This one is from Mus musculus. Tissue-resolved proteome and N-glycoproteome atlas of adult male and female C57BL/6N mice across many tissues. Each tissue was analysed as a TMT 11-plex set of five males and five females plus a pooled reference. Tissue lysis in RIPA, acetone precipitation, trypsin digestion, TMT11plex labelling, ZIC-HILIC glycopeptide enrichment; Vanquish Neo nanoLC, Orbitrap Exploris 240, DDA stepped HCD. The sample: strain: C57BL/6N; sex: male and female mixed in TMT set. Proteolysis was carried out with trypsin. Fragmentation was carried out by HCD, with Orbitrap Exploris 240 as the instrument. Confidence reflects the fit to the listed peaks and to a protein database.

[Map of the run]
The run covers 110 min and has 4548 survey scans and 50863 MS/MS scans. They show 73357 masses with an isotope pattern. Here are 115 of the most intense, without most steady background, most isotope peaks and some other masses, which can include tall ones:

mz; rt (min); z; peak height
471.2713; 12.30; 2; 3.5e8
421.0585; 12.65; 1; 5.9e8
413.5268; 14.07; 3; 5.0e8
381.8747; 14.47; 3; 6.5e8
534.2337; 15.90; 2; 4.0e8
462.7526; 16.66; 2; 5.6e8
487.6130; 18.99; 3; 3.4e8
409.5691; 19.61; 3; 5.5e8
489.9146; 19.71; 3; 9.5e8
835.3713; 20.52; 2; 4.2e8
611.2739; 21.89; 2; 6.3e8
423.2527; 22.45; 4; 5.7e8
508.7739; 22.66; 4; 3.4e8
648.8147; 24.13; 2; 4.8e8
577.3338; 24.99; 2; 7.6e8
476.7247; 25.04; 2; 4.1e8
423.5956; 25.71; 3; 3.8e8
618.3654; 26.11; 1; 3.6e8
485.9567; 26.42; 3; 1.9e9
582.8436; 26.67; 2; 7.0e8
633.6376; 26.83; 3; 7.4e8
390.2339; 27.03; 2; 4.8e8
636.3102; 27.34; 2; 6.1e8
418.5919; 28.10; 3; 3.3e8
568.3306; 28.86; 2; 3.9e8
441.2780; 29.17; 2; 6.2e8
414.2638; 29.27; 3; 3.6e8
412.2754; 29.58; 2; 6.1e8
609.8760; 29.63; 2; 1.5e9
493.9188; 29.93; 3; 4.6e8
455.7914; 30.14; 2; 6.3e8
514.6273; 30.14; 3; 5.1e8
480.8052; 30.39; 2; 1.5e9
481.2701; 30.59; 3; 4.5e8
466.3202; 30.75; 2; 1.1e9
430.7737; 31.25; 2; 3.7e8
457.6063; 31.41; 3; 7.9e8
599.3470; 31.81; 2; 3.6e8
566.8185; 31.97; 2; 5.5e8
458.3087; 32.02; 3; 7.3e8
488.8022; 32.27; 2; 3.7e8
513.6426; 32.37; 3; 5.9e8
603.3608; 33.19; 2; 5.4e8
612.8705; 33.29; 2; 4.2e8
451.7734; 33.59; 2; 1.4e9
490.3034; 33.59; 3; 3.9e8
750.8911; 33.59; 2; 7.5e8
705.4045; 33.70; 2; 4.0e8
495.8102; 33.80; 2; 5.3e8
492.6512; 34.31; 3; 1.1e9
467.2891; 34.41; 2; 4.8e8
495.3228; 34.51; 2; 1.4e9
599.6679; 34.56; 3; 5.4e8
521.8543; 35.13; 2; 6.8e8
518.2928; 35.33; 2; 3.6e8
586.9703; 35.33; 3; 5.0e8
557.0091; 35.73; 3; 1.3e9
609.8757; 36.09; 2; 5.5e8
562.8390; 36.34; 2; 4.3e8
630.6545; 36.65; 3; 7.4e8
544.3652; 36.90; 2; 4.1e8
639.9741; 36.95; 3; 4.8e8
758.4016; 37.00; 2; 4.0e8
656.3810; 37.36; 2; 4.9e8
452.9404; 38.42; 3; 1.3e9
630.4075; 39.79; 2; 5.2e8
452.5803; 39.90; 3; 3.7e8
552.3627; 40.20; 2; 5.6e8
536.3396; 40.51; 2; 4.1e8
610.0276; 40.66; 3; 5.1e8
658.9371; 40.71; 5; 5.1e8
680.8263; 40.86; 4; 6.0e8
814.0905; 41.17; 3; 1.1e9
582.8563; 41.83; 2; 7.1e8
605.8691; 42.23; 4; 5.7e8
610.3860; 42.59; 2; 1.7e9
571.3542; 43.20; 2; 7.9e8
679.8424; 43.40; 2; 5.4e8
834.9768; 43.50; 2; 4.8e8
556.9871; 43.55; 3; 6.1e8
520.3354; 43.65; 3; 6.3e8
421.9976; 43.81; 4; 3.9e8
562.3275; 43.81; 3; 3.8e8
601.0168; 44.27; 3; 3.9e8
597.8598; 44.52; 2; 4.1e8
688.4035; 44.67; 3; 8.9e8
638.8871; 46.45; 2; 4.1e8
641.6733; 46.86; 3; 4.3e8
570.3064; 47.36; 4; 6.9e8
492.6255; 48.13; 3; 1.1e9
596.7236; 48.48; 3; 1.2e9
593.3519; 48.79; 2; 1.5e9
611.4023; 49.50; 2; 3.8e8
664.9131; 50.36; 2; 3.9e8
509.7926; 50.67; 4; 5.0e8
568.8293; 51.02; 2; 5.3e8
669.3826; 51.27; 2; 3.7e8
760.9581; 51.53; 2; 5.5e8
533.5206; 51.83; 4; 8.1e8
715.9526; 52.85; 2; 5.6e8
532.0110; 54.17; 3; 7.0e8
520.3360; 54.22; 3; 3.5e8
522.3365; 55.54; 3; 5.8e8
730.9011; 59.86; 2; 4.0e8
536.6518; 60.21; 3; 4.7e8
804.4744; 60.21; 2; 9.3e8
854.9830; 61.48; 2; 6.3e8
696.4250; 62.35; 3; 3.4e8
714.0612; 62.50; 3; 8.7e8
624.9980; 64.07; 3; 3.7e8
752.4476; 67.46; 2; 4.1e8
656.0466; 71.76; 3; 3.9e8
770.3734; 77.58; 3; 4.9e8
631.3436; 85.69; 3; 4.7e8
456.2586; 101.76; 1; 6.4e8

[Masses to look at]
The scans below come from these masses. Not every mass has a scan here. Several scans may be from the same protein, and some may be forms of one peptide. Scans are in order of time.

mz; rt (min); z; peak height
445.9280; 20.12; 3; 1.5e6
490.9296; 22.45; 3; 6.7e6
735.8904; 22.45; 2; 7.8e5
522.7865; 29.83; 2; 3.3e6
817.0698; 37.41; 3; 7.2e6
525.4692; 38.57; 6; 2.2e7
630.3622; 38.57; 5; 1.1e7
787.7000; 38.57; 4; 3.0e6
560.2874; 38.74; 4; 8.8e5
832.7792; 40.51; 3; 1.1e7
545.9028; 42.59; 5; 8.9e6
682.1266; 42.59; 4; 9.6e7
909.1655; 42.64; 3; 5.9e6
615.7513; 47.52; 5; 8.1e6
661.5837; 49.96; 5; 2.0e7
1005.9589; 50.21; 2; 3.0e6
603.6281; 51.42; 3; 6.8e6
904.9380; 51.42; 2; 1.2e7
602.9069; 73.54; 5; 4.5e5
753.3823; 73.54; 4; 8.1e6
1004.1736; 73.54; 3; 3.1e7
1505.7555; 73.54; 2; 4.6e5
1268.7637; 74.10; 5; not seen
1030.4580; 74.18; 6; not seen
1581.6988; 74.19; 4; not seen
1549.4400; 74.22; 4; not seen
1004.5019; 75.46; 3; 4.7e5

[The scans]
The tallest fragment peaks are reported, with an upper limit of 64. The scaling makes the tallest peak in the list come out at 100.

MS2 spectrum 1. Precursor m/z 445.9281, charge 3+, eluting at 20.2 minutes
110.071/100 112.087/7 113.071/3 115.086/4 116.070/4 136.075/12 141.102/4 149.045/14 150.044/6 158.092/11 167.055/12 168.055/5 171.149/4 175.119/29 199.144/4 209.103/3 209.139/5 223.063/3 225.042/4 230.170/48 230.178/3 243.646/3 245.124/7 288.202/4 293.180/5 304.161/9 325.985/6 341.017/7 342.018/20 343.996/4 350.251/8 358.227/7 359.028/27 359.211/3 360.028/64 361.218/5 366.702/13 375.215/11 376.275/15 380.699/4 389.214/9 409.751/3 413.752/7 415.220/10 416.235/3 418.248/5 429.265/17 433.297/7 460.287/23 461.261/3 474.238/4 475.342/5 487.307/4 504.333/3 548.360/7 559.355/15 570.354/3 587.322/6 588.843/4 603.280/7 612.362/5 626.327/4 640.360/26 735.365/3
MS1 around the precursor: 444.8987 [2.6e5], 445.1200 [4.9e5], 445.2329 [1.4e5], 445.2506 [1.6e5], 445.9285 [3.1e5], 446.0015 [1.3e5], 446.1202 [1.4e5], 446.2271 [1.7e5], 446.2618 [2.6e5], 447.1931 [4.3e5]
Fragment ions:
ion	m/z
y1 +R	175.119
y3 +VS	361.218
y4 +V	460.287
y5 +V	559.355
b1 +(tmt)-Q	358.227
b2 +A	429.265
b4 +PN	640.360
b5++ +H	389.214
y1-NH3	158.092
y2-NH3	245.124
b5-NH3++	380.699
a4	612.362
imm. H	110.071
imm. R-NH3	112.087
cleaved tag	230.170
Candidates, best first:
* (tmt)-QAPNHVVVSR (confidence 99%)
Source protein: Serotransferrin (Tf, Q921I1)

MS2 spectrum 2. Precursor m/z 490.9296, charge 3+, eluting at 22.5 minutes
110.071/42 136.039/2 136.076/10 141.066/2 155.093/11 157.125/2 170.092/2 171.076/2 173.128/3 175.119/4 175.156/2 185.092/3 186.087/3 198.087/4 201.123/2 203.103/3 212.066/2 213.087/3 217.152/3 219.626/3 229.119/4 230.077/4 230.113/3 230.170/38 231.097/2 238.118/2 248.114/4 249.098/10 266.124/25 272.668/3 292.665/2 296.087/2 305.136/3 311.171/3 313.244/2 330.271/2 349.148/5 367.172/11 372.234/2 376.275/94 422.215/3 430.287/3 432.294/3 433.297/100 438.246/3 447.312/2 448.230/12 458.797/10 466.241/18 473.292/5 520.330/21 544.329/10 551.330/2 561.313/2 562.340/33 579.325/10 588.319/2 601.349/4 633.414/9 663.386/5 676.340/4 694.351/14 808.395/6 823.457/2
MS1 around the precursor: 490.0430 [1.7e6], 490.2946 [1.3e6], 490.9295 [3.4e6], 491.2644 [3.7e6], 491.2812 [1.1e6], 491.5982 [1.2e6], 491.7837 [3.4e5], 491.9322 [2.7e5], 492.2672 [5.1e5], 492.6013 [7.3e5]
Fragment ions:
ion	m/z
y1 +K(tmt)	376.275
y2 +G	433.297
y2++	217.152
y3 +E	562.340
y4 +T	663.386
b2 +HQ	266.124
b3 +T	367.172
b4 +V	466.241
b5 +L	579.325
b6 +D	694.351
b7 +N	808.395
y3-H2O	544.329
y3-H2O++	272.668
b2-H2O	248.114
b2-NH3	249.098
b4-H2O	448.230
b5-H2O	561.313
b6-H2O	676.340
a4	438.246
a5	551.330
int(TV-CO)	173.128
int(TV)	201.123
int(TE-CO)	203.103
int(TE-H2O)	213.087
int(LD)	229.119
int(DN)	230.077
int(QT)	230.113
int(TE)	231.097
imm. H	110.071
cleaved tag	230.170
Candidates, best first:
* HQTVLDNTEGK(tmt) (confidence 99%)
Source protein: Serotransferrin (Tf, Q921I1)

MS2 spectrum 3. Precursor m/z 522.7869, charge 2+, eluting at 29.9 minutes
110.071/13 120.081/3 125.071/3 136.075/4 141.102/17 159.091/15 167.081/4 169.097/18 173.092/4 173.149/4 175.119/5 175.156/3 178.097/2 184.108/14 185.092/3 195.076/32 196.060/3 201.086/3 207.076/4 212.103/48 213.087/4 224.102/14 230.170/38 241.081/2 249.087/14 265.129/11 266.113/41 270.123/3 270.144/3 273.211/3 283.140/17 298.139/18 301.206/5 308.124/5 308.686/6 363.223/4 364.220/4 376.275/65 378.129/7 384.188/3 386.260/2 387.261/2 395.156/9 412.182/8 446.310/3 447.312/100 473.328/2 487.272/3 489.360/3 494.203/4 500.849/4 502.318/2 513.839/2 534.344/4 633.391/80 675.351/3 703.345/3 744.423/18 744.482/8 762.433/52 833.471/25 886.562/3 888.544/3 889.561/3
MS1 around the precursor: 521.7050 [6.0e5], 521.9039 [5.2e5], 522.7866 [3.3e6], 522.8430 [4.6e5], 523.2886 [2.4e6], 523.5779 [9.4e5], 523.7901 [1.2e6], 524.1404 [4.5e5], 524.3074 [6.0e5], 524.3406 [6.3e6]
Fragment ions:
ion	m/z
y1 +K(tmt)	376.275
y2 +A	447.312
y3 +W	633.391
y4 +E	762.433
y5 +A	833.471
b2 +NP	212.103
b3 +A	283.140
b4 +E	412.182
y4-H2O	744.423
b2-NH3	195.076
b3-H2O	265.129
b3-NH3	266.113
b4-NH3	395.156
a2	184.108
a4	384.188
int(PA-CO)	141.102
int(PA)	169.097
int(AE-CO)	173.092
int(AE)	201.086
int(PAE)	298.139
imm. W	159.091
cleaved tag	230.170
Candidates, best first:
* NPAEWAK(tmt) (confidence 98%)
Source protein: Serotransferrin (Tf, Q921I1)

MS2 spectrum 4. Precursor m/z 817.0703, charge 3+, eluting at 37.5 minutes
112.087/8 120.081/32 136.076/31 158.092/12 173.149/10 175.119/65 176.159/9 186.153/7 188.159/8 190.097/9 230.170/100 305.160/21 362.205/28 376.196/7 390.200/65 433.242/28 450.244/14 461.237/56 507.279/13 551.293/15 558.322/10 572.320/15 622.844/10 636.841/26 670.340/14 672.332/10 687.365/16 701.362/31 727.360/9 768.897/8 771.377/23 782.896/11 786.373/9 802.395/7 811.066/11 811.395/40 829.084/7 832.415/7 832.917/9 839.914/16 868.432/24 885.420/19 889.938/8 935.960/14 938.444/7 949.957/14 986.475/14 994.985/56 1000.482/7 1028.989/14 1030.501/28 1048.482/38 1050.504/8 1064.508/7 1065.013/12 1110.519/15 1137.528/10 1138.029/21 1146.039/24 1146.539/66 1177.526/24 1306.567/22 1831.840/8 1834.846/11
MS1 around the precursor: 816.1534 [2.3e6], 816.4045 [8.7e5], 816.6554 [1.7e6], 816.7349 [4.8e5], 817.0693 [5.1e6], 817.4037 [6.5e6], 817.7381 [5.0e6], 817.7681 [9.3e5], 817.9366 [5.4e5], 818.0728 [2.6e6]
Fragment ions:
ion	m/z
y1 +R	175.119
y4 +GAF	450.244
y5 +T	551.293
y7 +GY	771.377
y8 +N	885.420
y9 +Y	1048.482
y10 +E	1177.526
y11 +E	1306.567
y12++ +K(tmt)	832.415
y15++ +PNN	994.985
y16++ +A	1030.501
b1 +(tmt)-C(cam)	390.200
b2 +A	461.237
b4 +PN	672.332
b5 +N	786.373
b6++ +K(tmt)	572.320
b7++ +E	636.841
b8++ +E	701.362
b9++ +Y	782.896
b10++ +N	839.914
b11++ +G	868.432
b12++ +Y	949.957
b13++ +T	1000.482
b14++ +G	1028.989
b15++ +A	1064.508
y1-NH3	158.092
y2-NH3	305.160
y3-NH3	376.196
y15-NH3++	986.475
a1	362.205
a2	433.242
precursor-H2O+++	811.066
precursor-NH3+++	811.395
imm. R-NH3	112.087
imm. F	120.081
imm. Y	136.076
cleaved tag	230.170
y12++ 13C	832.917
b15++ 13C	1065.013
Candidates, best first:
* (tmt)-C(cam)APNNK(tmt)EEYNGYTGAFR (confidence 99%)
Source protein: Serotransferrin (Tf, Q921I1)

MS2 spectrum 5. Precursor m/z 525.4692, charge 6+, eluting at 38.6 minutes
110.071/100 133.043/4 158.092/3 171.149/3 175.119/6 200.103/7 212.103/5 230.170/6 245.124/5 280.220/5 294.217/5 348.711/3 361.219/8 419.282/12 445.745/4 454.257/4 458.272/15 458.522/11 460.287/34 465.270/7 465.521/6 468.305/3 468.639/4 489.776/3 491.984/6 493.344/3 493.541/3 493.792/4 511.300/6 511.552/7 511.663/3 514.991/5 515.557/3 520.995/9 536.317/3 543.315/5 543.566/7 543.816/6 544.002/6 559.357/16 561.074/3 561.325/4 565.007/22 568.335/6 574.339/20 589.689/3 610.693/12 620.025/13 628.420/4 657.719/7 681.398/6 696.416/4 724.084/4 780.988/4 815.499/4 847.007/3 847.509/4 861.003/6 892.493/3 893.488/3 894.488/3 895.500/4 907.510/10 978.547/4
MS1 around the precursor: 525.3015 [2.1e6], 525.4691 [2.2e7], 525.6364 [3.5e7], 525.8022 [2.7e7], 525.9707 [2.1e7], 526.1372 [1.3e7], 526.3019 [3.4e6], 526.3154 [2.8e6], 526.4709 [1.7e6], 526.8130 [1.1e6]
Relative to scan 1, this peptide measures about 1812.01 Da heavier. Recurring here: that scan's y1, y3, y4 and y5.
Fragment ions:
ion	m/z
y1 +R	175.119
y3 +VS	361.219
y4 +V	460.287
y5 +V	559.357
y6 +H	696.416
y6++	348.711
y8 +PN	907.510
y8++	454.257
y9 +A	978.547
y9++	489.776
b1++ +(tmt)-K(tmt)	294.217
b5++	628.420
b5+++	419.282
b6+++ +F	468.305
b7+++ +A	491.984
b8++ +S	780.988
b8+++	520.995
b9++ +C(cam)	861.003
b9+++	574.339
b10+++ +H	620.025
b11+++ +L	657.719
b12+++ +A	681.398
b13+++ +Q	724.084
y1-NH3	158.092
y2-NH3	245.124
y8-NH3++	445.745
int(AQ)	200.103
int(PN)	212.103
imm. H	110.071
imm. C(cam)	133.043
cleaved tag	230.170
b6+++ 13C	468.639
Candidates, best first:
* (tmt)-K(tmt)PVK(tmt)DFASC(cam)HLAQAPNHVVVSR (confidence 99%)
Source protein: Serotransferrin (Tf, Q921I1)

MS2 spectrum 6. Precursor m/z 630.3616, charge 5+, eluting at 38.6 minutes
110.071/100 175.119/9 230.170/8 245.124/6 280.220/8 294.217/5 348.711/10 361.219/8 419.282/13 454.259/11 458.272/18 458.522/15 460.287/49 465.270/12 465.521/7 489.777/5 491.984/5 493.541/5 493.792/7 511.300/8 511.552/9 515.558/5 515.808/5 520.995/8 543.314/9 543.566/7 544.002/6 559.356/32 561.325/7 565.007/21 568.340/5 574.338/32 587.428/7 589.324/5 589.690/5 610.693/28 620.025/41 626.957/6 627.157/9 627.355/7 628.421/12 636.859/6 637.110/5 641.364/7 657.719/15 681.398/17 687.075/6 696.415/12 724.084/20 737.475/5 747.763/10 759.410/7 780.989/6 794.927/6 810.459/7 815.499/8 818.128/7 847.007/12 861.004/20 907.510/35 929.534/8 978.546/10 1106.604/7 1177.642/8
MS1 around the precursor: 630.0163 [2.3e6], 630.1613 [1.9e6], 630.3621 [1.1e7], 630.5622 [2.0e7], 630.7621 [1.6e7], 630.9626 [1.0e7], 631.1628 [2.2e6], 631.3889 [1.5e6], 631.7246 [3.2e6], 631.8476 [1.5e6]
Same neutral mass as scan 5, at another charge and at about the same time. Shared peaks include scan 5's y4, y5, y6, y6++, y8, y8++, y9 and y9++.
Fragment ions:
ion	m/z
y1 +R	175.119
y3 +VS	361.219
y4 +V	460.287
y5 +V	559.356
y6 +H	696.415
y6++	348.711
y7 +N	810.459
y8 +P	907.510
y8++	454.259
y9 +A	978.546
y9++	489.777
y10 +Q	1106.604
y11 +A	1177.642
y11++	589.324
b1 +(tmt)-K(tmt)	587.428
b1++	294.217
b5++	628.421
b5+++	419.282
b7++ +FA	737.475
b7+++	491.984
b8++ +S	780.989
b8+++	520.995
b9++ +C(cam)	861.004
b9+++	574.338
b10++ +H	929.534
b10+++	620.025
b11+++ +L	657.719
b12+++ +A	681.398
b13+++ +Q	724.084
b14+++ +A	747.763
b16+++ +PN	818.128
y2-NH3	245.124
y12-H2O++	636.859
precursor-NH3^5	626.957
imm. H	110.071
cleaved tag	230.170
precursor-NH3^5 13C	627.157
precursor-NH3^5 13C2	627.355
Candidates, best first:
* (tmt)-K(tmt)PVK(tmt)DFASC(cam)HLAQAPNHVVVSR (confidence 99%)
Source protein: Serotransferrin (Tf, Q921I1)

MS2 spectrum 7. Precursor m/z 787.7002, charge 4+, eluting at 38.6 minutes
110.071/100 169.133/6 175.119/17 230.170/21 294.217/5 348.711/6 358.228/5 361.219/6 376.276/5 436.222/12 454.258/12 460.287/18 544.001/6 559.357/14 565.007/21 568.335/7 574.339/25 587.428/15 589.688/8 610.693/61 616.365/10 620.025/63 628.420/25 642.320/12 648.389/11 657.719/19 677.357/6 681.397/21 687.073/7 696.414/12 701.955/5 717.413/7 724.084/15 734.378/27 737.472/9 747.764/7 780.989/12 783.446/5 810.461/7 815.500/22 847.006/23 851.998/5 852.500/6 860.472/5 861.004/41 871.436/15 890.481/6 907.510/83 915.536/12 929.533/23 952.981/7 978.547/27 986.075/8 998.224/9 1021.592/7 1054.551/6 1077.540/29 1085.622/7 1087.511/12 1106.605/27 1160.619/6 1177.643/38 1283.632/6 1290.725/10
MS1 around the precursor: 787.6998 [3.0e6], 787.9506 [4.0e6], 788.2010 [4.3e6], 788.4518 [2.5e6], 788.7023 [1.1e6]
The same neutral mass as scan 6, in a different charge state and at about the same time. Recurring here: scan 6's y6, y6++, y7, y8, y8++, y9, y10 and y11.
Fragment ions:
ion	m/z
y1 +R	175.119
y3 +VS	361.219
y4 +V	460.287
y5 +V	559.357
y6 +H	696.414
y6++	348.711
y7 +N	810.461
y8 +P	907.510
y8++	454.258
y9 +A	978.547
y10 +Q	1106.605
y11 +A	1177.643
y12 +L	1290.725
b1 +(tmt)-K(tmt)	587.428
b1++	294.217
b5++	628.420
b6++ +F	701.955
b7++ +A	737.472
b8++ +S	780.989
b9++ +C(cam)	861.004
b9+++	574.339
b10++ +H	929.533
b10+++	620.025
b11++ +L	986.075
b11+++	657.719
b12++ +A	1021.592
b12+++	681.397
b13++ +Q	1085.622
b13+++	724.084
b14+++ +A	747.764
y8-NH3	890.481
y11-NH3	1160.619
b9-H2O++	851.998
precursor-NH3++++	783.446
imm. H	110.071
cleaved tag	230.170
b9-H2O++ 13C	852.500
Candidates, best first:
* (tmt)-K(tmt)PVK(tmt)DFASC(cam)HLAQAPNHVVVSR (confidence 99%)
Source protein: Serotransferrin (Tf, Q921I1)

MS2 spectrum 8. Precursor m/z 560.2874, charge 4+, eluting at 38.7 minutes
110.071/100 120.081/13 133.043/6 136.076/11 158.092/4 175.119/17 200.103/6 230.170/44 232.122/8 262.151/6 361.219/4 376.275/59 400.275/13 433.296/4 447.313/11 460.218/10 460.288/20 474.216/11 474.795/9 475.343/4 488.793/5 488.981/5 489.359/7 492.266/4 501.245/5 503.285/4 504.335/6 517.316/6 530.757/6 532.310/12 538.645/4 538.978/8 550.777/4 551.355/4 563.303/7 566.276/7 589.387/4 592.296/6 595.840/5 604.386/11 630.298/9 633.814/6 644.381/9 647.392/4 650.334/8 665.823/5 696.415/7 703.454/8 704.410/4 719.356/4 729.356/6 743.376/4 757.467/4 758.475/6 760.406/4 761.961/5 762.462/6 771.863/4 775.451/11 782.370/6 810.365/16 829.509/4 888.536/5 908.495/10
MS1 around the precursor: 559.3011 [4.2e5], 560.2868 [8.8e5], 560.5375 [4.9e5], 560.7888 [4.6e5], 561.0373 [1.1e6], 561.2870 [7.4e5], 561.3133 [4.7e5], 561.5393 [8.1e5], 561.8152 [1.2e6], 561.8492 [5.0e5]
Compared with scan 1, this peptide measures about 902.36 Da heavier. Recurring here: that scan's y1, y3 and y4.
Fragment ions:
ion	m/z
y1 +R	175.119
y2 +S	262.151
y3 +V	361.219
y4 +V	460.288
y6 +HV	696.415
y8 +PN(deam)	908.495
b2 +(tmt)-DF	492.266
b3 +A	563.303
b4 +S	650.334
b5 +C(cam)	810.365
b6++ +H	474.216
b7++ +L	530.757
b8++ +A	566.276
b10++ +QA	665.823
b12++ +PN(deam)	771.863
y1-NH3	158.092
a5	782.370
int(AQ)	200.103
imm. H	110.071
imm. F	120.081
imm. C(cam)	133.043
cleaved tag	230.170
Candidates, best first:
* (tmt)-DFASC(cam)HLAQAPN(deam)HVVVSR (confidence 98%)
Source protein: Serotransferrin (Tf, Q921I1)

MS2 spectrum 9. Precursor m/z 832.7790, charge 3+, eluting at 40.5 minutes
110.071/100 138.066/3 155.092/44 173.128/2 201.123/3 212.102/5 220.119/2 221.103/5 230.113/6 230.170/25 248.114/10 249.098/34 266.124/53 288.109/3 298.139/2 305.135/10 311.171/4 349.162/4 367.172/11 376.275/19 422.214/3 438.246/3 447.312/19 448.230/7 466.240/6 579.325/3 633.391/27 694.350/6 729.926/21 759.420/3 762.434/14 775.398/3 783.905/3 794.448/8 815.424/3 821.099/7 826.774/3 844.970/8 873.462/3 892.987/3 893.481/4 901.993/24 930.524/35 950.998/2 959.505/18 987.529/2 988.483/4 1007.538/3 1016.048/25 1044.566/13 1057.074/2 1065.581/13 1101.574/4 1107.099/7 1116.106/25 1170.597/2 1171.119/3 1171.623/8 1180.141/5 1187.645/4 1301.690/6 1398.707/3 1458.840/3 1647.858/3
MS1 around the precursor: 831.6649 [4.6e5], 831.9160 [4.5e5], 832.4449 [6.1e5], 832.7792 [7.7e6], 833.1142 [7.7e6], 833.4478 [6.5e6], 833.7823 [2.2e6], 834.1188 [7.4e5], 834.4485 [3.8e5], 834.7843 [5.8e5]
Relative to scan 2, the neutral mass is about 1025.55 Da heavier. The peaks in common include that scan's b2, b3, b4, b5, b6 and y1. Shifted by that mass, divided by the ion's charge: that scan's y2 to 1458.840 (y9 here), y2++ to 729.926 (y9++ here).
Fragment ions:
ion	m/z
y1 +K(tmt)	376.275
y2 +A	447.312
y3 +W	633.391
y4 +E	762.434
y6 +PA	930.524
y7 +N	1044.566
y9 +GK(tmt)	1458.840
y9++	729.926
y10++ +E	794.448
y11++ +T	844.970
y12++ +N	901.993
y13++ +D	959.505
y14++ +L	1016.048
y15++ +V	1065.581
y16++ +T	1116.106
y17++ +Q	1180.141
b2 +HQ	266.124
b3 +T	367.172
b4 +V	466.240
b5 +L	579.325
b6 +D	694.350
b12++	783.905
y12-H2O++	892.987
y12-NH3++	893.481
y13-NH3++	950.998
y14-NH3++	1007.538
y15-NH3++	1057.074
y16-H2O++	1107.099
y17-H2O++	1171.119
y17-NH3++	1171.623
b2-H2O	248.114
b2-NH3	249.098
b3-H2O	349.162
b4-H2O	448.230
b12-NH3++	775.398
a4	438.246
precursor-H2O+++	826.774
int(TV-CO)	173.128
int(TV)	201.123
int(NP)	212.102
int(QT)	230.113
int(PAE)	298.139
imm. H	110.071
cleaved tag	230.170
Candidates, best first:
* HQTVLDNTEGK(tmt)NPAEWAK(tmt) (confidence 99%)
Source protein: Serotransferrin (Tf, Q921I1)

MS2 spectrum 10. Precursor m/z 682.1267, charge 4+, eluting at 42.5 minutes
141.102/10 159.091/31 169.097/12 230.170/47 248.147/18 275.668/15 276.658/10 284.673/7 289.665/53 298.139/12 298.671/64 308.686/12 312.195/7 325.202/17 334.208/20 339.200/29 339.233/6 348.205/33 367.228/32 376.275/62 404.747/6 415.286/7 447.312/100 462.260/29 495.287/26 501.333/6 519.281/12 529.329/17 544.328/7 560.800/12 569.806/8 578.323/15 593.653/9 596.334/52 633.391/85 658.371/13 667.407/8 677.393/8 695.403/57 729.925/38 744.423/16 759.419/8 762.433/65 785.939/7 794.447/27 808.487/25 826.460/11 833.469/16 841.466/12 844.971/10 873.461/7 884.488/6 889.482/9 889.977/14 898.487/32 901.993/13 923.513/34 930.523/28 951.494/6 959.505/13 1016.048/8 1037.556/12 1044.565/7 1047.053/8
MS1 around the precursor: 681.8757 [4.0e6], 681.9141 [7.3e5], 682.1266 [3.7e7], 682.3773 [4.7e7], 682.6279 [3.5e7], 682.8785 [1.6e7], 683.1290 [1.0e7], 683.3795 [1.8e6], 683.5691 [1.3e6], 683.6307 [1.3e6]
Against scan 9, the neutral mass is about 229.16 Da heavier. The peaks in common include scan 9's y6, y7, y9++, y10++, y11++, y12++, y13++ and y14++. Moved by the same mass: scan 9's b2 to 495.287, b3 to 596.334, b4 to 695.403, b5 to 808.487, b6 to 923.513.
Fragment ions:
ion	m/z
y1 +K(tmt)	376.275
y2 +A	447.312
y3 +W	633.391
y4 +E	762.433
y5 +A	833.469
y6 +P	930.523
y7 +N	1044.565
y9++ +GK(tmt)	729.925
y10++ +E	794.447
y11++ +T	844.971
y12++ +N	901.993
y13++ +D	959.505
y14++ +L	1016.048
b1 +(tmt)-H	367.228
b2 +Q	495.287
b2++	248.147
b3 +T	596.334
b3++	298.671
b4 +V	695.403
b4++	348.205
b5 +L	808.487
b5++	404.747
b6 +D	923.513
b6++	462.260
b7 +N	1037.556
b7++	519.281
b8++ +T	569.806
b11++ +EGK(tmt)	841.466
b12++ +N	898.487
b15++ +PAE	1047.053
y3-NH3++	308.686
y4-H2O	744.423
y10-NH3++	785.939
b3-H2O	578.323
b3-H2O++	289.665
b4-H2O	677.393
b4-H2O++	339.200
b8-H2O++	560.800
b12-H2O++	889.482
b12-NH3++	889.977
a1	339.233
a4	667.407
int(PA-CO)	141.102
int(PA)	169.097
int(PAE)	298.139
int(GK(tmt))	415.286
int(GK(tmt)N)	529.329
int(EGK(tmt))	544.328
int(EGK(tmt)N)	658.371
imm. W	159.091
cleaved tag	230.170
Candidates, best first:
* (tmt)-HQTVLDNTEGK(tmt)NPAEWAK(tmt) (confidence 99%)
Source protein: Serotransferrin (Tf, Q921I1)

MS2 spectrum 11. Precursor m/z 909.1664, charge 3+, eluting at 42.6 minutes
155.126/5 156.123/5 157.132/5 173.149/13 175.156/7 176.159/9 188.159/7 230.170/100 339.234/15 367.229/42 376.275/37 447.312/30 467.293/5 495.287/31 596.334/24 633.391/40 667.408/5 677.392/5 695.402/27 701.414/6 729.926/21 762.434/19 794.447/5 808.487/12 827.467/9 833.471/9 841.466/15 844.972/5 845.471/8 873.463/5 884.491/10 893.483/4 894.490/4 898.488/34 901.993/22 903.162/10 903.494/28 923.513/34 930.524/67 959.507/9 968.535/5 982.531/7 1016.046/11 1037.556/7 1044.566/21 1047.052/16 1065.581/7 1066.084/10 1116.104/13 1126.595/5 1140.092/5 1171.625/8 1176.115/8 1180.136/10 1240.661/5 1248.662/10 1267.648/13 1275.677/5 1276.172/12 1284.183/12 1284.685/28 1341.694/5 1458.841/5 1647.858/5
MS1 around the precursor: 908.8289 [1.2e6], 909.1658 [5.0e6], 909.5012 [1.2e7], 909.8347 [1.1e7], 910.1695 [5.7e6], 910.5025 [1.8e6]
Same neutral mass as scan 10, at another charge and at about the same time. Recurring here: scan 10's y6, y7, y9++, y10++, y11++, y12++, y13++ and y14++.
Fragment ions:
ion	m/z
y1 +K(tmt)	376.275
y2 +A	447.312
y3 +W	633.391
y4 +E	762.434
y5 +A	833.471
y6 +P	930.524
y7 +N	1044.566
y8++ +K(tmt)	701.414
y9 +G	1458.841
y9++	729.926
y10++ +E	794.447
y11++ +T	844.972
y12++ +N	901.993
y13++ +D	959.507
y14++ +L	1016.046
y15++ +V	1065.581
y16++ +T	1116.104
y17++ +Q	1180.136
b1 +(tmt)-H	367.229
b2 +Q	495.287
b3 +T	596.334
b4 +V	695.402
b5 +L	808.487
b6 +D	923.513
b7 +N	1037.556
b9 +TE	1267.648
b11++ +GK(tmt)	841.466
b12++ +N	898.488
b14++ +PA	982.531
b15++ +E	1047.052
b16++ +W	1140.092
y12-NH3++	893.483
y17-NH3++	1171.625
b4-H2O	677.392
a1	339.234
a2	467.293
a4	667.408
precursor-H2O+++	903.162
precursor-NH3+++	903.494
cleaved tag	230.170
y11++ 13C	845.471
y15++ 13C	1066.084
Candidates, best first:
* (tmt)-HQTVLDNTEGK(tmt)NPAEWAK(tmt) (confidence 99%)
Source protein: Serotransferrin (Tf, Q921I1)

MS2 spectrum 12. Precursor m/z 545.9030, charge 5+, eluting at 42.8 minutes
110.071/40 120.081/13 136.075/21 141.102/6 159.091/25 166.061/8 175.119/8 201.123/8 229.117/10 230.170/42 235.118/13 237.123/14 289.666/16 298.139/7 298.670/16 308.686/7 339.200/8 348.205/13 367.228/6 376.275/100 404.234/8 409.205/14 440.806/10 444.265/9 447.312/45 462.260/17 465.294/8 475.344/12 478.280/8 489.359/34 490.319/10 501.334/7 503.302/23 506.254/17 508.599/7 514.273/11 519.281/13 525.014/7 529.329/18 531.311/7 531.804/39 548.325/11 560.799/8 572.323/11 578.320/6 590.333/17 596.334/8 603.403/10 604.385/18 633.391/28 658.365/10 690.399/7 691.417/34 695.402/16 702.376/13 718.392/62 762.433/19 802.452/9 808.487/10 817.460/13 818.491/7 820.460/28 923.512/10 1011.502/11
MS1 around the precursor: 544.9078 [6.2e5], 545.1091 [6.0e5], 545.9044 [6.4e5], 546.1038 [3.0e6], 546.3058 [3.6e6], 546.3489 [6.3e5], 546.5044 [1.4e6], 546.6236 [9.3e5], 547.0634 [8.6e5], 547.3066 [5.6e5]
Same neutral mass as scan 10, in a different charge state and at about the same time. Shared peaks include that scan's b5, b6, b6++, b7++, y1, y2, y3 and y4.
Fragment ions:
ion	m/z
y1 +K(tmt)	376.275
y2 +A	447.312
y3 +W	633.391
y4 +E	762.433
b1 +(tmt)-H	367.228
b3 +QT	596.334
b3++	298.670
b4 +V	695.402
b4++	348.205
b5 +L	808.487
b6 +D	923.512
b6++	462.260
b7++ +N	519.281
y3-NH3++	308.686
y7-NH3++	514.273
b3-H2O	578.320
b3-H2O++	289.666
b4-H2O++	339.200
b8-H2O++	560.799
int(PAE)	298.139
int(GK(tmt)N)	529.329
imm. H	110.071
imm. W	159.091
cleaved tag	230.170
Candidates, best first:
* (tmt)-HQTVLDNTEGK(tmt)NPAEWAK(tmt) (confidence 99%)
Source protein: Serotransferrin (Tf, Q921I1)

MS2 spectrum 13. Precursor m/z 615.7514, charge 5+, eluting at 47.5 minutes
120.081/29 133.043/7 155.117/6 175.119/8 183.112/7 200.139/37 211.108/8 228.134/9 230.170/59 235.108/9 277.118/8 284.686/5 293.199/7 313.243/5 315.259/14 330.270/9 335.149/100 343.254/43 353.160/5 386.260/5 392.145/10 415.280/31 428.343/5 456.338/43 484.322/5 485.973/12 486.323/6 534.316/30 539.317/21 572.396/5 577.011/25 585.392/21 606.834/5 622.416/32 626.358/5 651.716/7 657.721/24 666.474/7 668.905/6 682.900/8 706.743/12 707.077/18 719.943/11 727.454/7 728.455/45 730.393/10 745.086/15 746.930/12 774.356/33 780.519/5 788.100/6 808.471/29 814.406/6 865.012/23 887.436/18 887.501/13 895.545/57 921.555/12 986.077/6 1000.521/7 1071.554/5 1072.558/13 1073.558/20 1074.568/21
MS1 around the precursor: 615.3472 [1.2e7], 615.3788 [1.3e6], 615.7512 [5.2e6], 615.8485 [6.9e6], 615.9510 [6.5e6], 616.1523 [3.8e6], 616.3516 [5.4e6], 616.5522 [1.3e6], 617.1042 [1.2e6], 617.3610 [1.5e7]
Fragment ions:
ion	m/z
y3 +PVK(tmt)	572.396
y7++	622.416
y7+++	415.280
y9++ +PD	728.455
y9+++	485.973
y10++ +C(cam)	808.471
y10+++	539.317
y11++ +L	865.012
y11+++	577.011
y12++ +L	921.555
y13++ +E	986.077
y13+++	657.721
y14+++ +F	706.743
y15+++ +D	745.086
y16+++ +E	788.100
b2 +NL	228.134
b3 +K(tmt)	585.392
b3++	293.199
y9-NH3++	719.943
b2-NH3	211.108
b3-NH3++	284.686
a2	200.139
int(FE)	277.118
int(EDF)	392.145
int(K(tmt)Q)	486.323
int(K(tmt)QED)	730.393
imm. F	120.081
imm. C(cam)	133.043
cleaved tag	230.170
y14+++ 13C	707.077
Candidates, best first:
* NLK(tmt)QEDFELLC(cam)PDGTRK(tmt)PVK(tmt) (confidence 99%)
Source protein: Serotransferrin (Tf, Q921I1)

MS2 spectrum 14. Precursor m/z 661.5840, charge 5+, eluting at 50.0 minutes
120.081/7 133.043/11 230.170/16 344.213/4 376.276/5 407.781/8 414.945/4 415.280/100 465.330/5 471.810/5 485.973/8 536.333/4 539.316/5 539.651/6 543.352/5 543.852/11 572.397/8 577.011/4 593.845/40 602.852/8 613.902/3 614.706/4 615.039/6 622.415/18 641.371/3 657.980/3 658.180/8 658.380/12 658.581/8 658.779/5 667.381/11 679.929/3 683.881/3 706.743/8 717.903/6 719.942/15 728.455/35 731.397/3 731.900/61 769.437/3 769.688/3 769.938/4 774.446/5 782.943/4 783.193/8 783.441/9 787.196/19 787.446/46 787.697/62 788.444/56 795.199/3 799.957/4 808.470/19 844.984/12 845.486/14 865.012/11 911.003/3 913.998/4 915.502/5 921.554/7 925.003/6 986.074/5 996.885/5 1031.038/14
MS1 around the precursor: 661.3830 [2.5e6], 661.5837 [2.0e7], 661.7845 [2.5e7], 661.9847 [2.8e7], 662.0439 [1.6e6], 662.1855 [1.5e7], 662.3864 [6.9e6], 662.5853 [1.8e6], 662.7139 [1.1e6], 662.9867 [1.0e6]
Against scan 13, the neutral mass is about 229.16 Da heavier. The peaks in common include that scan's y9+++, y10++, y10+++, y11++, y11+++, y12++, y13++ and y14+++. Shifted by that mass, divided by the ion's charge: that scan's b3++ to 407.781.
Fragment ions:
ion	m/z
y1 +K(tmt)	376.276
y3 +PV	572.397
y4++ +K(tmt)	465.330
y7++ +GTR	622.415
y7+++	415.280
y8++ +D	679.929
y9++ +P	728.455
y9+++	485.973
y10++ +C(cam)	808.470
y10+++	539.316
y11++ +L	865.012
y11+++	577.011
y12++ +L	921.554
y12+++	614.706
y13++ +E	986.074
y14+++ +F	706.743
b1 +(tmt)-N	344.213
b3++ +LK(tmt)	407.781
b4++ +Q	471.810
b5++ +E	536.333
b6++ +D	593.845
b7++ +F	667.381
b8++ +E	731.900
b9++ +L	788.444
b10++ +L	844.984
b11++ +C(cam)	925.003
b13++ +PD	1031.038
y7-NH3++	613.902
y9-NH3++	719.942
y10-NH3++	799.957
b7-H2O++	658.380
precursor-H2O^5	657.980
precursor-NH3^5	658.180
imm. F	120.081
imm. C(cam)	133.043
cleaved tag	230.170
y10+++ 13C	539.651
y12+++ 13C	615.039
b10++ 13C	845.486
Candidates, best first:
* (tmt)-NLK(tmt)QEDFELLC(cam)PDGTRK(tmt)PVK(tmt) (confidence 99%)
Source protein: Serotransferrin (Tf, Q921I1)

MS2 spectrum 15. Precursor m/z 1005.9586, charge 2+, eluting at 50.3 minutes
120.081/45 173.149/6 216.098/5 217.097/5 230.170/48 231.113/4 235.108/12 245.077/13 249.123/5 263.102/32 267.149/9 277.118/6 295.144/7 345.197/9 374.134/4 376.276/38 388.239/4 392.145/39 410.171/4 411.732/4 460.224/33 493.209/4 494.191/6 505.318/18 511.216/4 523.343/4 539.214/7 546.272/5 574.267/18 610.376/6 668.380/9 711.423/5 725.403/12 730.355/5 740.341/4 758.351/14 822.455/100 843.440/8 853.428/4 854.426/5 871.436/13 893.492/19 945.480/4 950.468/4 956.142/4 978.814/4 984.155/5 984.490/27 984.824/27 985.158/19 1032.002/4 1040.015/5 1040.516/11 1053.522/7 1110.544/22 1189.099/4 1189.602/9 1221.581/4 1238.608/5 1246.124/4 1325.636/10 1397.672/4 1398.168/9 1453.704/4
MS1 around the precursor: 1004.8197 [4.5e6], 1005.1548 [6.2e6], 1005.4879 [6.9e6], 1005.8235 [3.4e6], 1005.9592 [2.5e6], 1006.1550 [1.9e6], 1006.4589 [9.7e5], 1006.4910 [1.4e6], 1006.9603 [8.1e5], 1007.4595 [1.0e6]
Fragment ions:
ion	m/z
y1 +K(tmt)	376.276
y2 +E	505.318
y3 +Y	668.380
y4 +G	725.403
y5 +P	822.455
y6 +A	893.492
y7 +C(cam)	1053.522
y8 +G	1110.544
y9 +Q	1238.608
y10 +S	1325.636
b2 +FD	263.102
b3 +E	392.145
b4 +F	539.214
y9-NH3	1221.581
b3-H2O	374.134
a2	235.108
a4	511.216
int(SQ)	216.098
int(DE)	245.077
int(EF-CO)	249.123
int(FF-CO)	267.149
int(EF)	277.118
int(FF)	295.144
imm. F	120.081
cleaved tag	230.170
Candidates, best first:
* FDEFFSQGC(cam)APGYEK(tmt) (confidence 99%)
Source protein: Serotransferrin (Tf, Q921I1)

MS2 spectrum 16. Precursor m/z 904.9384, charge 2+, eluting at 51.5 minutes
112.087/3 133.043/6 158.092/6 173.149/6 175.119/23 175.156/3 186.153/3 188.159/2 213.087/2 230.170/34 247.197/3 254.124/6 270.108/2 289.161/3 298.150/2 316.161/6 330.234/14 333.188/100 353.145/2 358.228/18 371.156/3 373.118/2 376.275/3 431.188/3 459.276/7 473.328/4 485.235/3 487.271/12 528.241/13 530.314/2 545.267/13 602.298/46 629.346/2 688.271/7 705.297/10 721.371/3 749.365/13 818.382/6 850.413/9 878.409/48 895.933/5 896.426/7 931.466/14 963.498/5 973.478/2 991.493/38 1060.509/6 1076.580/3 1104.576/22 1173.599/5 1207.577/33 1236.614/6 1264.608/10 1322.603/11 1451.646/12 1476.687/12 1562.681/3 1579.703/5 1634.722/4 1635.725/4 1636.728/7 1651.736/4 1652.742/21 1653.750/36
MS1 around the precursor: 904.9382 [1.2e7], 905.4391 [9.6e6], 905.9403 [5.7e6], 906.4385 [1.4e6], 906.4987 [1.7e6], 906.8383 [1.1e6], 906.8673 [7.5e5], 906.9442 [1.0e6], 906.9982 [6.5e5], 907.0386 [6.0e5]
Fragment ions:
ion	m/z
y1 +R	175.119
y3 +GT	333.188
y5 +PD	545.267
y6 +C(cam)	705.297
y7 +L	818.382
y8 +L	931.466
y9 +E	1060.509
y10 +F	1207.577
y11 +D	1322.603
y12 +E	1451.646
b1 +(tmt)-Q	358.228
b2 +E	487.271
b3 +D	602.298
b4 +F	749.365
b5 +E	878.409
b6 +L	991.493
b7 +L	1104.576
b8 +C(cam)	1264.608
b10 +PD	1476.687
y1-NH3	158.092
y3-NH3	316.161
y4-NH3	431.188
y5-NH3	528.241
y6-NH3	688.271
b6-H2O	973.478
a1	330.234
a2	459.276
a4	721.371
a5	850.413
a6	963.498
a7	1076.580
a8	1236.614
precursor-H2O++	895.933
precursor-NH3++	896.426
int(PD)	213.087
int(PDG)	270.108
int(PDGT)	371.156
int(C(cam)PD)	373.118
imm. R-NH3	112.087
imm. C(cam)	133.043
cleaved tag	230.170
Candidates, best first:
* (tmt)-QEDFELLC(cam)PDGTR (confidence 99%)
Source protein: Serotransferrin (Tf, Q921I1)

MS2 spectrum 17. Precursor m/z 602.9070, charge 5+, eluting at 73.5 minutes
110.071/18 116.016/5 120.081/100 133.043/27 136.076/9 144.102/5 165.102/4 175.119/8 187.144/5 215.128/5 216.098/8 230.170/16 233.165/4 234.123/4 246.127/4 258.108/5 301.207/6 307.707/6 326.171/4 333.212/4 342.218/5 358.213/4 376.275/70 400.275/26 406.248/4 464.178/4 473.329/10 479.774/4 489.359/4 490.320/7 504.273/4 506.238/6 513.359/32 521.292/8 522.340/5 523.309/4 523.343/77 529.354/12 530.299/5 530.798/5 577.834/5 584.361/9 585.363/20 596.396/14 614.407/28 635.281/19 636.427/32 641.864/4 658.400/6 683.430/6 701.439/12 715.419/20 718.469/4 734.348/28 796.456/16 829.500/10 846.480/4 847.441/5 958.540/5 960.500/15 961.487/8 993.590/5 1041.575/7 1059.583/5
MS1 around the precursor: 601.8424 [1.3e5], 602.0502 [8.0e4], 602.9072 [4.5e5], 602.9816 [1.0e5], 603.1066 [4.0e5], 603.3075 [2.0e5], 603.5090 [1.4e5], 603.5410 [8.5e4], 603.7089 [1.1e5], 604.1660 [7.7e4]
Fragment ions:
ion	m/z
y1 +K(tmt)	376.275
y2 +F	523.343
y3 +L	636.427
y4 +C(cam)	796.456
b1 +(tmt)-A	301.207
b2 +V	400.275
b3 +L	513.359
b4 +T	614.407
b5 +S	701.439
b6 +Q	829.500
b7 +E	958.540
b8 +T	1059.583
b4-H2O	596.396
b5-H2O	683.430
b8-H2O	1041.575
int(SQ)	216.098
int(QE)	258.108
imm. F	120.081
imm. C(cam)	133.043
cleaved tag	230.170
Candidates, best first:
* (tmt)-AVLTSQETLFGGSDC(cam)TGNFC(cam)LFK(tmt) (confidence 99%)
Source protein: Serotransferrin (Tf, Q921I1)

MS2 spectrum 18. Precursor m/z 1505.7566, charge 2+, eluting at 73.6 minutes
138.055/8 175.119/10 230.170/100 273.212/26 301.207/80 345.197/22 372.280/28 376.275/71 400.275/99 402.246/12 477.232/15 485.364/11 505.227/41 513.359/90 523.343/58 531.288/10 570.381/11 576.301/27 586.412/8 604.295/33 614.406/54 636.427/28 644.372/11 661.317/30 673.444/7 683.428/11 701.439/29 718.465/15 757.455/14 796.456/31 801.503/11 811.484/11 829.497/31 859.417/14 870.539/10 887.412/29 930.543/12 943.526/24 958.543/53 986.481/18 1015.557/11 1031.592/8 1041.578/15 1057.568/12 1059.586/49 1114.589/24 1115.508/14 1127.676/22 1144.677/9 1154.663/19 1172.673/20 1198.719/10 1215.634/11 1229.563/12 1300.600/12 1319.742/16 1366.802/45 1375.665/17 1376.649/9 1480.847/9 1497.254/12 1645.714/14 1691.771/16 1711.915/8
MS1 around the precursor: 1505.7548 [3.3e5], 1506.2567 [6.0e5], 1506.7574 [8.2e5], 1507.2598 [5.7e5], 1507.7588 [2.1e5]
Same neutral mass as scan 17, at another charge and at about the same time. Shared peaks include scan 17's b5, b6, b7, b8, y1, y2, y3 and y4.
Fragment ions:
ion	m/z
y1 +K(tmt)	376.275
y2 +F	523.343
y3 +L	636.427
y4 +C(cam)	796.456
y5 +F	943.526
y6 +N	1057.568
y7 +G	1114.589
y8 +T	1215.634
y9 +C(cam)	1375.665
y13	1691.771
b1 +(tmt)-A	301.207
b2 +V	400.275
b3 +L	513.359
b4 +T	614.406
b5 +S	701.439
b6 +Q	829.497
b7 +E	958.543
b8 +T	1059.586
b9 +L	1172.673
b10 +F	1319.742
b5-H2O	683.428
b6-H2O	811.484
b8-H2O	1041.578
b9-H2O	1154.663
a1	273.212
a2	372.280
a3	485.364
a4	586.412
a5	673.444
a6	801.503
a7	930.543
a8	1031.592
a9	1144.677
precursor-NH3++	1497.254
cleaved tag	230.170
Candidates, best first:
* (tmt)-AVLTSQETLFGGSDC(cam)TGNFC(cam)LFK(tmt) (confidence 99%)
Source protein: Serotransferrin (Tf, Q921I1)

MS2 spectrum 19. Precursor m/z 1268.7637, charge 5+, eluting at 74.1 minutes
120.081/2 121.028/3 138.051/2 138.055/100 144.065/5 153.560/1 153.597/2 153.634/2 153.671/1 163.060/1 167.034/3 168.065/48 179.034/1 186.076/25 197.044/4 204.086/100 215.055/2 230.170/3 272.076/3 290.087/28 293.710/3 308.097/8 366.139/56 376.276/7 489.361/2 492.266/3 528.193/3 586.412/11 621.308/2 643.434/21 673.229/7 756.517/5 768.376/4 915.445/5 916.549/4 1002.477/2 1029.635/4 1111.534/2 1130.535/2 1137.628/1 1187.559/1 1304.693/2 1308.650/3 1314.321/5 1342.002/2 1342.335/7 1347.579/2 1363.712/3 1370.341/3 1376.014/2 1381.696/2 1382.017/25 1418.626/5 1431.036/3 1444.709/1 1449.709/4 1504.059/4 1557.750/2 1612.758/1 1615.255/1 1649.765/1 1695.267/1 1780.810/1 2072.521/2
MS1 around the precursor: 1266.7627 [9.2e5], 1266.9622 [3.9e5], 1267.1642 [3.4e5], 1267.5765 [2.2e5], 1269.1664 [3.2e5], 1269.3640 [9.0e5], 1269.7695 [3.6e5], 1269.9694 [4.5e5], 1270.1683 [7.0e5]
Fragment ions:
ion	m/z
y1 +K(tmt)	376.276
y2 +L	489.361
y3 +P	586.412
y3++	293.710
y4 +G	643.434
y5 +I	756.517
y6 +C(cam)	916.549
y7 +L	1029.635
y9 +C(cam)D	1304.693
b2 +(tmt)-FD	492.266
b3 +E	621.308
b4 +F	768.376
b5 +F	915.445
b6 +S	1002.477
b7 +Q	1130.535
b8 +G	1187.559
b9 +C(cam)	1347.579
b10 +A	1418.626
b15++	1111.534
b24++	1649.765
ox HexNAc fragment	138.055
ox HexNAc fragment	144.065
ox HexNAc-2H2O	168.065
ox HexNAc-H2O	186.076
ox HexNAc	204.086
ox NeuGc-H2O	290.087
ox NeuGc	308.097
ox HexHexNAc	366.139
ox Hex2HexNAc	528.193
Y0+++	1314.321
Y1+++	1382.017
Y2+++	1449.709
Y4+++	1557.750
Y1++	2072.521
imm. F	120.081
cleaved tag	230.170
Candidates, best first:
* (tmt)-FDEFFSQGC(cam)APGYEK(tmt)N(HexNAc4Hex6NeuGc2)STLC(cam)DLC(cam)IGPLK(tmt) (confidence 90%)
Source protein: Serotransferrin (Tf, Q921I1)

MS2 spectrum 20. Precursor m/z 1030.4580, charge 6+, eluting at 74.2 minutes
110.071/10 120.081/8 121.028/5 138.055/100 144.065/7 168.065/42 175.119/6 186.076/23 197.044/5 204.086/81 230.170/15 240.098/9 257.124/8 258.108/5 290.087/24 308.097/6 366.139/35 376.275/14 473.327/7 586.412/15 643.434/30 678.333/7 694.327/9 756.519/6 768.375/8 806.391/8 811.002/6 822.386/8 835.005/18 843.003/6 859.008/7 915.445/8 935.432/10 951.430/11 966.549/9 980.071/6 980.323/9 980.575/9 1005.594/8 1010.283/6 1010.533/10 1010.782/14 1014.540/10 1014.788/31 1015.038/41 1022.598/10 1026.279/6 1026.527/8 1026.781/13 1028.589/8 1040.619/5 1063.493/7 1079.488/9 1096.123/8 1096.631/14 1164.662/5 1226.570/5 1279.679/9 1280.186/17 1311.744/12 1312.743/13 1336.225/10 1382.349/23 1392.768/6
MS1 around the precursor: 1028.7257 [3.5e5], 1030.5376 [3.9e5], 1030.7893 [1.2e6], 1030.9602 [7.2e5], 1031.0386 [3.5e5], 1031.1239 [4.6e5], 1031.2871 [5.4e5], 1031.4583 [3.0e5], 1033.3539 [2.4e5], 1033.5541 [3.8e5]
Fragment ions: nothing assigned
Candidates, best first: none found

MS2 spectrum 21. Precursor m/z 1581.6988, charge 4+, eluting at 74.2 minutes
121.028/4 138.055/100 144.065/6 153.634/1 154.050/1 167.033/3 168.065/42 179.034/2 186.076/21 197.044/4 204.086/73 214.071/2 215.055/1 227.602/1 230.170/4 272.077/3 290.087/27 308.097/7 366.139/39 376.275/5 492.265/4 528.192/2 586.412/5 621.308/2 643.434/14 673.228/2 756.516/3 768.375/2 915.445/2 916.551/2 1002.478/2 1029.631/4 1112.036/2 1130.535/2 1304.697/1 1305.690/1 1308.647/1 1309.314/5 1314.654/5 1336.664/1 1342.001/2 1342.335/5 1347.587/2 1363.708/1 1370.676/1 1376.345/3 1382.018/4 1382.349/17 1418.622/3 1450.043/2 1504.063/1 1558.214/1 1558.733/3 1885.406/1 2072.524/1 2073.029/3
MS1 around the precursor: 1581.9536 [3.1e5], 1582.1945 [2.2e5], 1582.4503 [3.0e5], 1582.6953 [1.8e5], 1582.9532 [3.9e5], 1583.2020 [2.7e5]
Fragment ions: nothing assigned
Candidates, best first: unassigned

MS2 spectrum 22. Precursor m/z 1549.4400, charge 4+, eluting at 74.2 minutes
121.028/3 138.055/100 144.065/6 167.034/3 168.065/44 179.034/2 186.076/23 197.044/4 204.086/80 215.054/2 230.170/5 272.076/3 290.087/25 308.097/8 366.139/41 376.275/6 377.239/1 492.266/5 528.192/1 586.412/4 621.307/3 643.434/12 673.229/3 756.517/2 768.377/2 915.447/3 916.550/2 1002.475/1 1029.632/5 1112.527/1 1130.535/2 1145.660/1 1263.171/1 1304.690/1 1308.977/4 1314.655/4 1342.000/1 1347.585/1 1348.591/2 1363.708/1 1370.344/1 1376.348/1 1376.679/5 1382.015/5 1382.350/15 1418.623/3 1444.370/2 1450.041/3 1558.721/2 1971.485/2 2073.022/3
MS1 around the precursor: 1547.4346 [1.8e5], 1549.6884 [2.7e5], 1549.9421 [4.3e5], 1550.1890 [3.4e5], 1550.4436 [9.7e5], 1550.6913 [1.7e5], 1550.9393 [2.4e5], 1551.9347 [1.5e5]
Fragment ions: nothing assigned
Candidates, best first: no peptide assigned

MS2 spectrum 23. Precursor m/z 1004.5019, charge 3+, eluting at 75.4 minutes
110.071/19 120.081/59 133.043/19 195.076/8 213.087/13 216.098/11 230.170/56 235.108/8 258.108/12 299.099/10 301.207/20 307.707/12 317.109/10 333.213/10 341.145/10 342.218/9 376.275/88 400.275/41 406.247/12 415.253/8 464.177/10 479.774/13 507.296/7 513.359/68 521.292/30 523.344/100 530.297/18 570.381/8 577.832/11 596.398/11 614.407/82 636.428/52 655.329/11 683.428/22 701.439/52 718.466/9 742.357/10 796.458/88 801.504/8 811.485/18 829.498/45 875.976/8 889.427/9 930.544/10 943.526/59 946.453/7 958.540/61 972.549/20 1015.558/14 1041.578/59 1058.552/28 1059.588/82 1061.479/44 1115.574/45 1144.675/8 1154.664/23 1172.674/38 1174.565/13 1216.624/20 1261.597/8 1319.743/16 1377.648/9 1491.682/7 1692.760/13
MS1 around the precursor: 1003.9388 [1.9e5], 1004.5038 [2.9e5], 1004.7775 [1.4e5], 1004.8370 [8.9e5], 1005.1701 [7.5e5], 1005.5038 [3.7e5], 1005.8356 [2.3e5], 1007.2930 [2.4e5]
Against scan 18, this peptide measures about 0.99 Da heavier. Recurring here: scan 18's b8, b9, b10, y1, y2, y3, y4 and y5. Shifted by that mass: scan 18's y6 to 1058.552, y7 to 1115.574, y8 to 1216.624, y13 to 1692.760.
Fragment ions:
ion	m/z
y1 +K(tmt)	376.275
y2 +F	523.344
y3 +L	636.428
y4 +C(cam)	796.458
y5 +F	943.526
y6 +N(deam)	1058.552
y7 +G	1115.574
y8 +T	1216.624
y10 +DC(cam)	1491.682
y13 +GGS	1692.760
b1 +(tmt)-A	301.207
b2 +V	400.275
b3 +L	513.359
b4 +T	614.407
b5 +S	701.439
b6 +Q	829.498
b7 +E	958.540
b8 +T	1059.588
b9 +L	1172.674
b10 +F	1319.743
b4-H2O	596.398
b5-H2O	683.428
b6-H2O	811.485
b8-H2O	1041.578
b9-H2O	1154.664
a6	801.504
a7	930.544
a9	1144.675
int(SQ)	216.098
int(QE)	258.108
int(GGSD)	317.109
imm. F	120.081
imm. C(cam)	133.043
cleaved tag	230.170
Candidates, best first:
* (tmt)-AVLTSQETLFGGSDC(cam)TGN(deam)FC(cam)LFK(tmt) (confidence 99%)
Source protein: Serotransferrin (Tf, Q921I1)

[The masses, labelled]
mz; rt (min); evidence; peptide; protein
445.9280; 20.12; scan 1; (tmt)-QAPNHVVVSR; Tf
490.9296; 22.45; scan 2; HQTVLDNTEGK(tmt); Tf
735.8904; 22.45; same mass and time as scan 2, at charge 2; HQTVLDNTEGK(tmt); Tf
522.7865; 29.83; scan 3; NPAEWAK(tmt); Tf
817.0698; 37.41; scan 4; (tmt)-C(cam)APNNK(tmt)EEYNGYTGAFR; Tf
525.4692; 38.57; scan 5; (tmt)-K(tmt)PVK(tmt)DFASC(cam)HLAQAPNHVVVSR; Tf
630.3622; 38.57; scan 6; (tmt)-K(tmt)PVK(tmt)DFASC(cam)HLAQAPNHVVVSR; Tf
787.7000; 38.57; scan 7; (tmt)-K(tmt)PVK(tmt)DFASC(cam)HLAQAPNHVVVSR; Tf
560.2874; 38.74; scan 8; (tmt)-DFASC(cam)HLAQAPN(deam)HVVVSR; Tf
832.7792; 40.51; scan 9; HQTVLDNTEGK(tmt)NPAEWAK(tmt); Tf
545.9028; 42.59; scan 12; (tmt)-HQTVLDNTEGK(tmt)NPAEWAK(tmt); Tf
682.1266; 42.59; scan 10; (tmt)-HQTVLDNTEGK(tmt)NPAEWAK(tmt); Tf
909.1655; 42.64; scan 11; (tmt)-HQTVLDNTEGK(tmt)NPAEWAK(tmt); Tf
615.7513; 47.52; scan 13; NLK(tmt)QEDFELLC(cam)PDGTRK(tmt)PVK(tmt); Tf
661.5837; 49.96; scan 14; (tmt)-NLK(tmt)QEDFELLC(cam)PDGTRK(tmt)PVK(tmt); Tf
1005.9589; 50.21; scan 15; FDEFFSQGC(cam)APGYEK(tmt); Tf
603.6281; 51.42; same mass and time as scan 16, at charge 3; (tmt)-QEDFELLC(cam)PDGTR; Tf
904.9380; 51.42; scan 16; (tmt)-QEDFELLC(cam)PDGTR; Tf
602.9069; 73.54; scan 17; (tmt)-AVLTSQETLFGGSDC(cam)TGNFC(cam)LFK(tmt); Tf
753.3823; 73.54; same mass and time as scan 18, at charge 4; (tmt)-AVLTSQETLFGGSDC(cam)TGNFC(cam)LFK(tmt); Tf
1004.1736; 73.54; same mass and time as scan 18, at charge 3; (tmt)-AVLTSQETLFGGSDC(cam)TGNFC(cam)LFK(tmt); Tf
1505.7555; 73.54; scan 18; (tmt)-AVLTSQETLFGGSDC(cam)TGNFC(cam)LFK(tmt); Tf
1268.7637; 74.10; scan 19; (tmt)-FDEFFSQGC(cam)APGYEK(tmt)N(HexNAc4Hex6NeuGc2)STLC(cam)DLC(cam)IGPLK(tmt); Tf
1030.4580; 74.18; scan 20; no label; -
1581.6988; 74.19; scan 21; no label; -
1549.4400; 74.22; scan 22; no label; -
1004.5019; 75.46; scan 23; (tmt)-AVLTSQETLFGGSDC(cam)TGN(deam)FC(cam)LFK(tmt); Tf

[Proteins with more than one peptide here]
- Scans 1, 2, 3, 4, 5, 6, 7, 8, 9, 10, 11, 12, 13, 14, 15, 16, 17, 18, 19 and 23: 12 peptides of Serotransferrin (Tf, Q921I1). These scans cover residues 498-542, 555-610 and 619-641 of its 697 residues.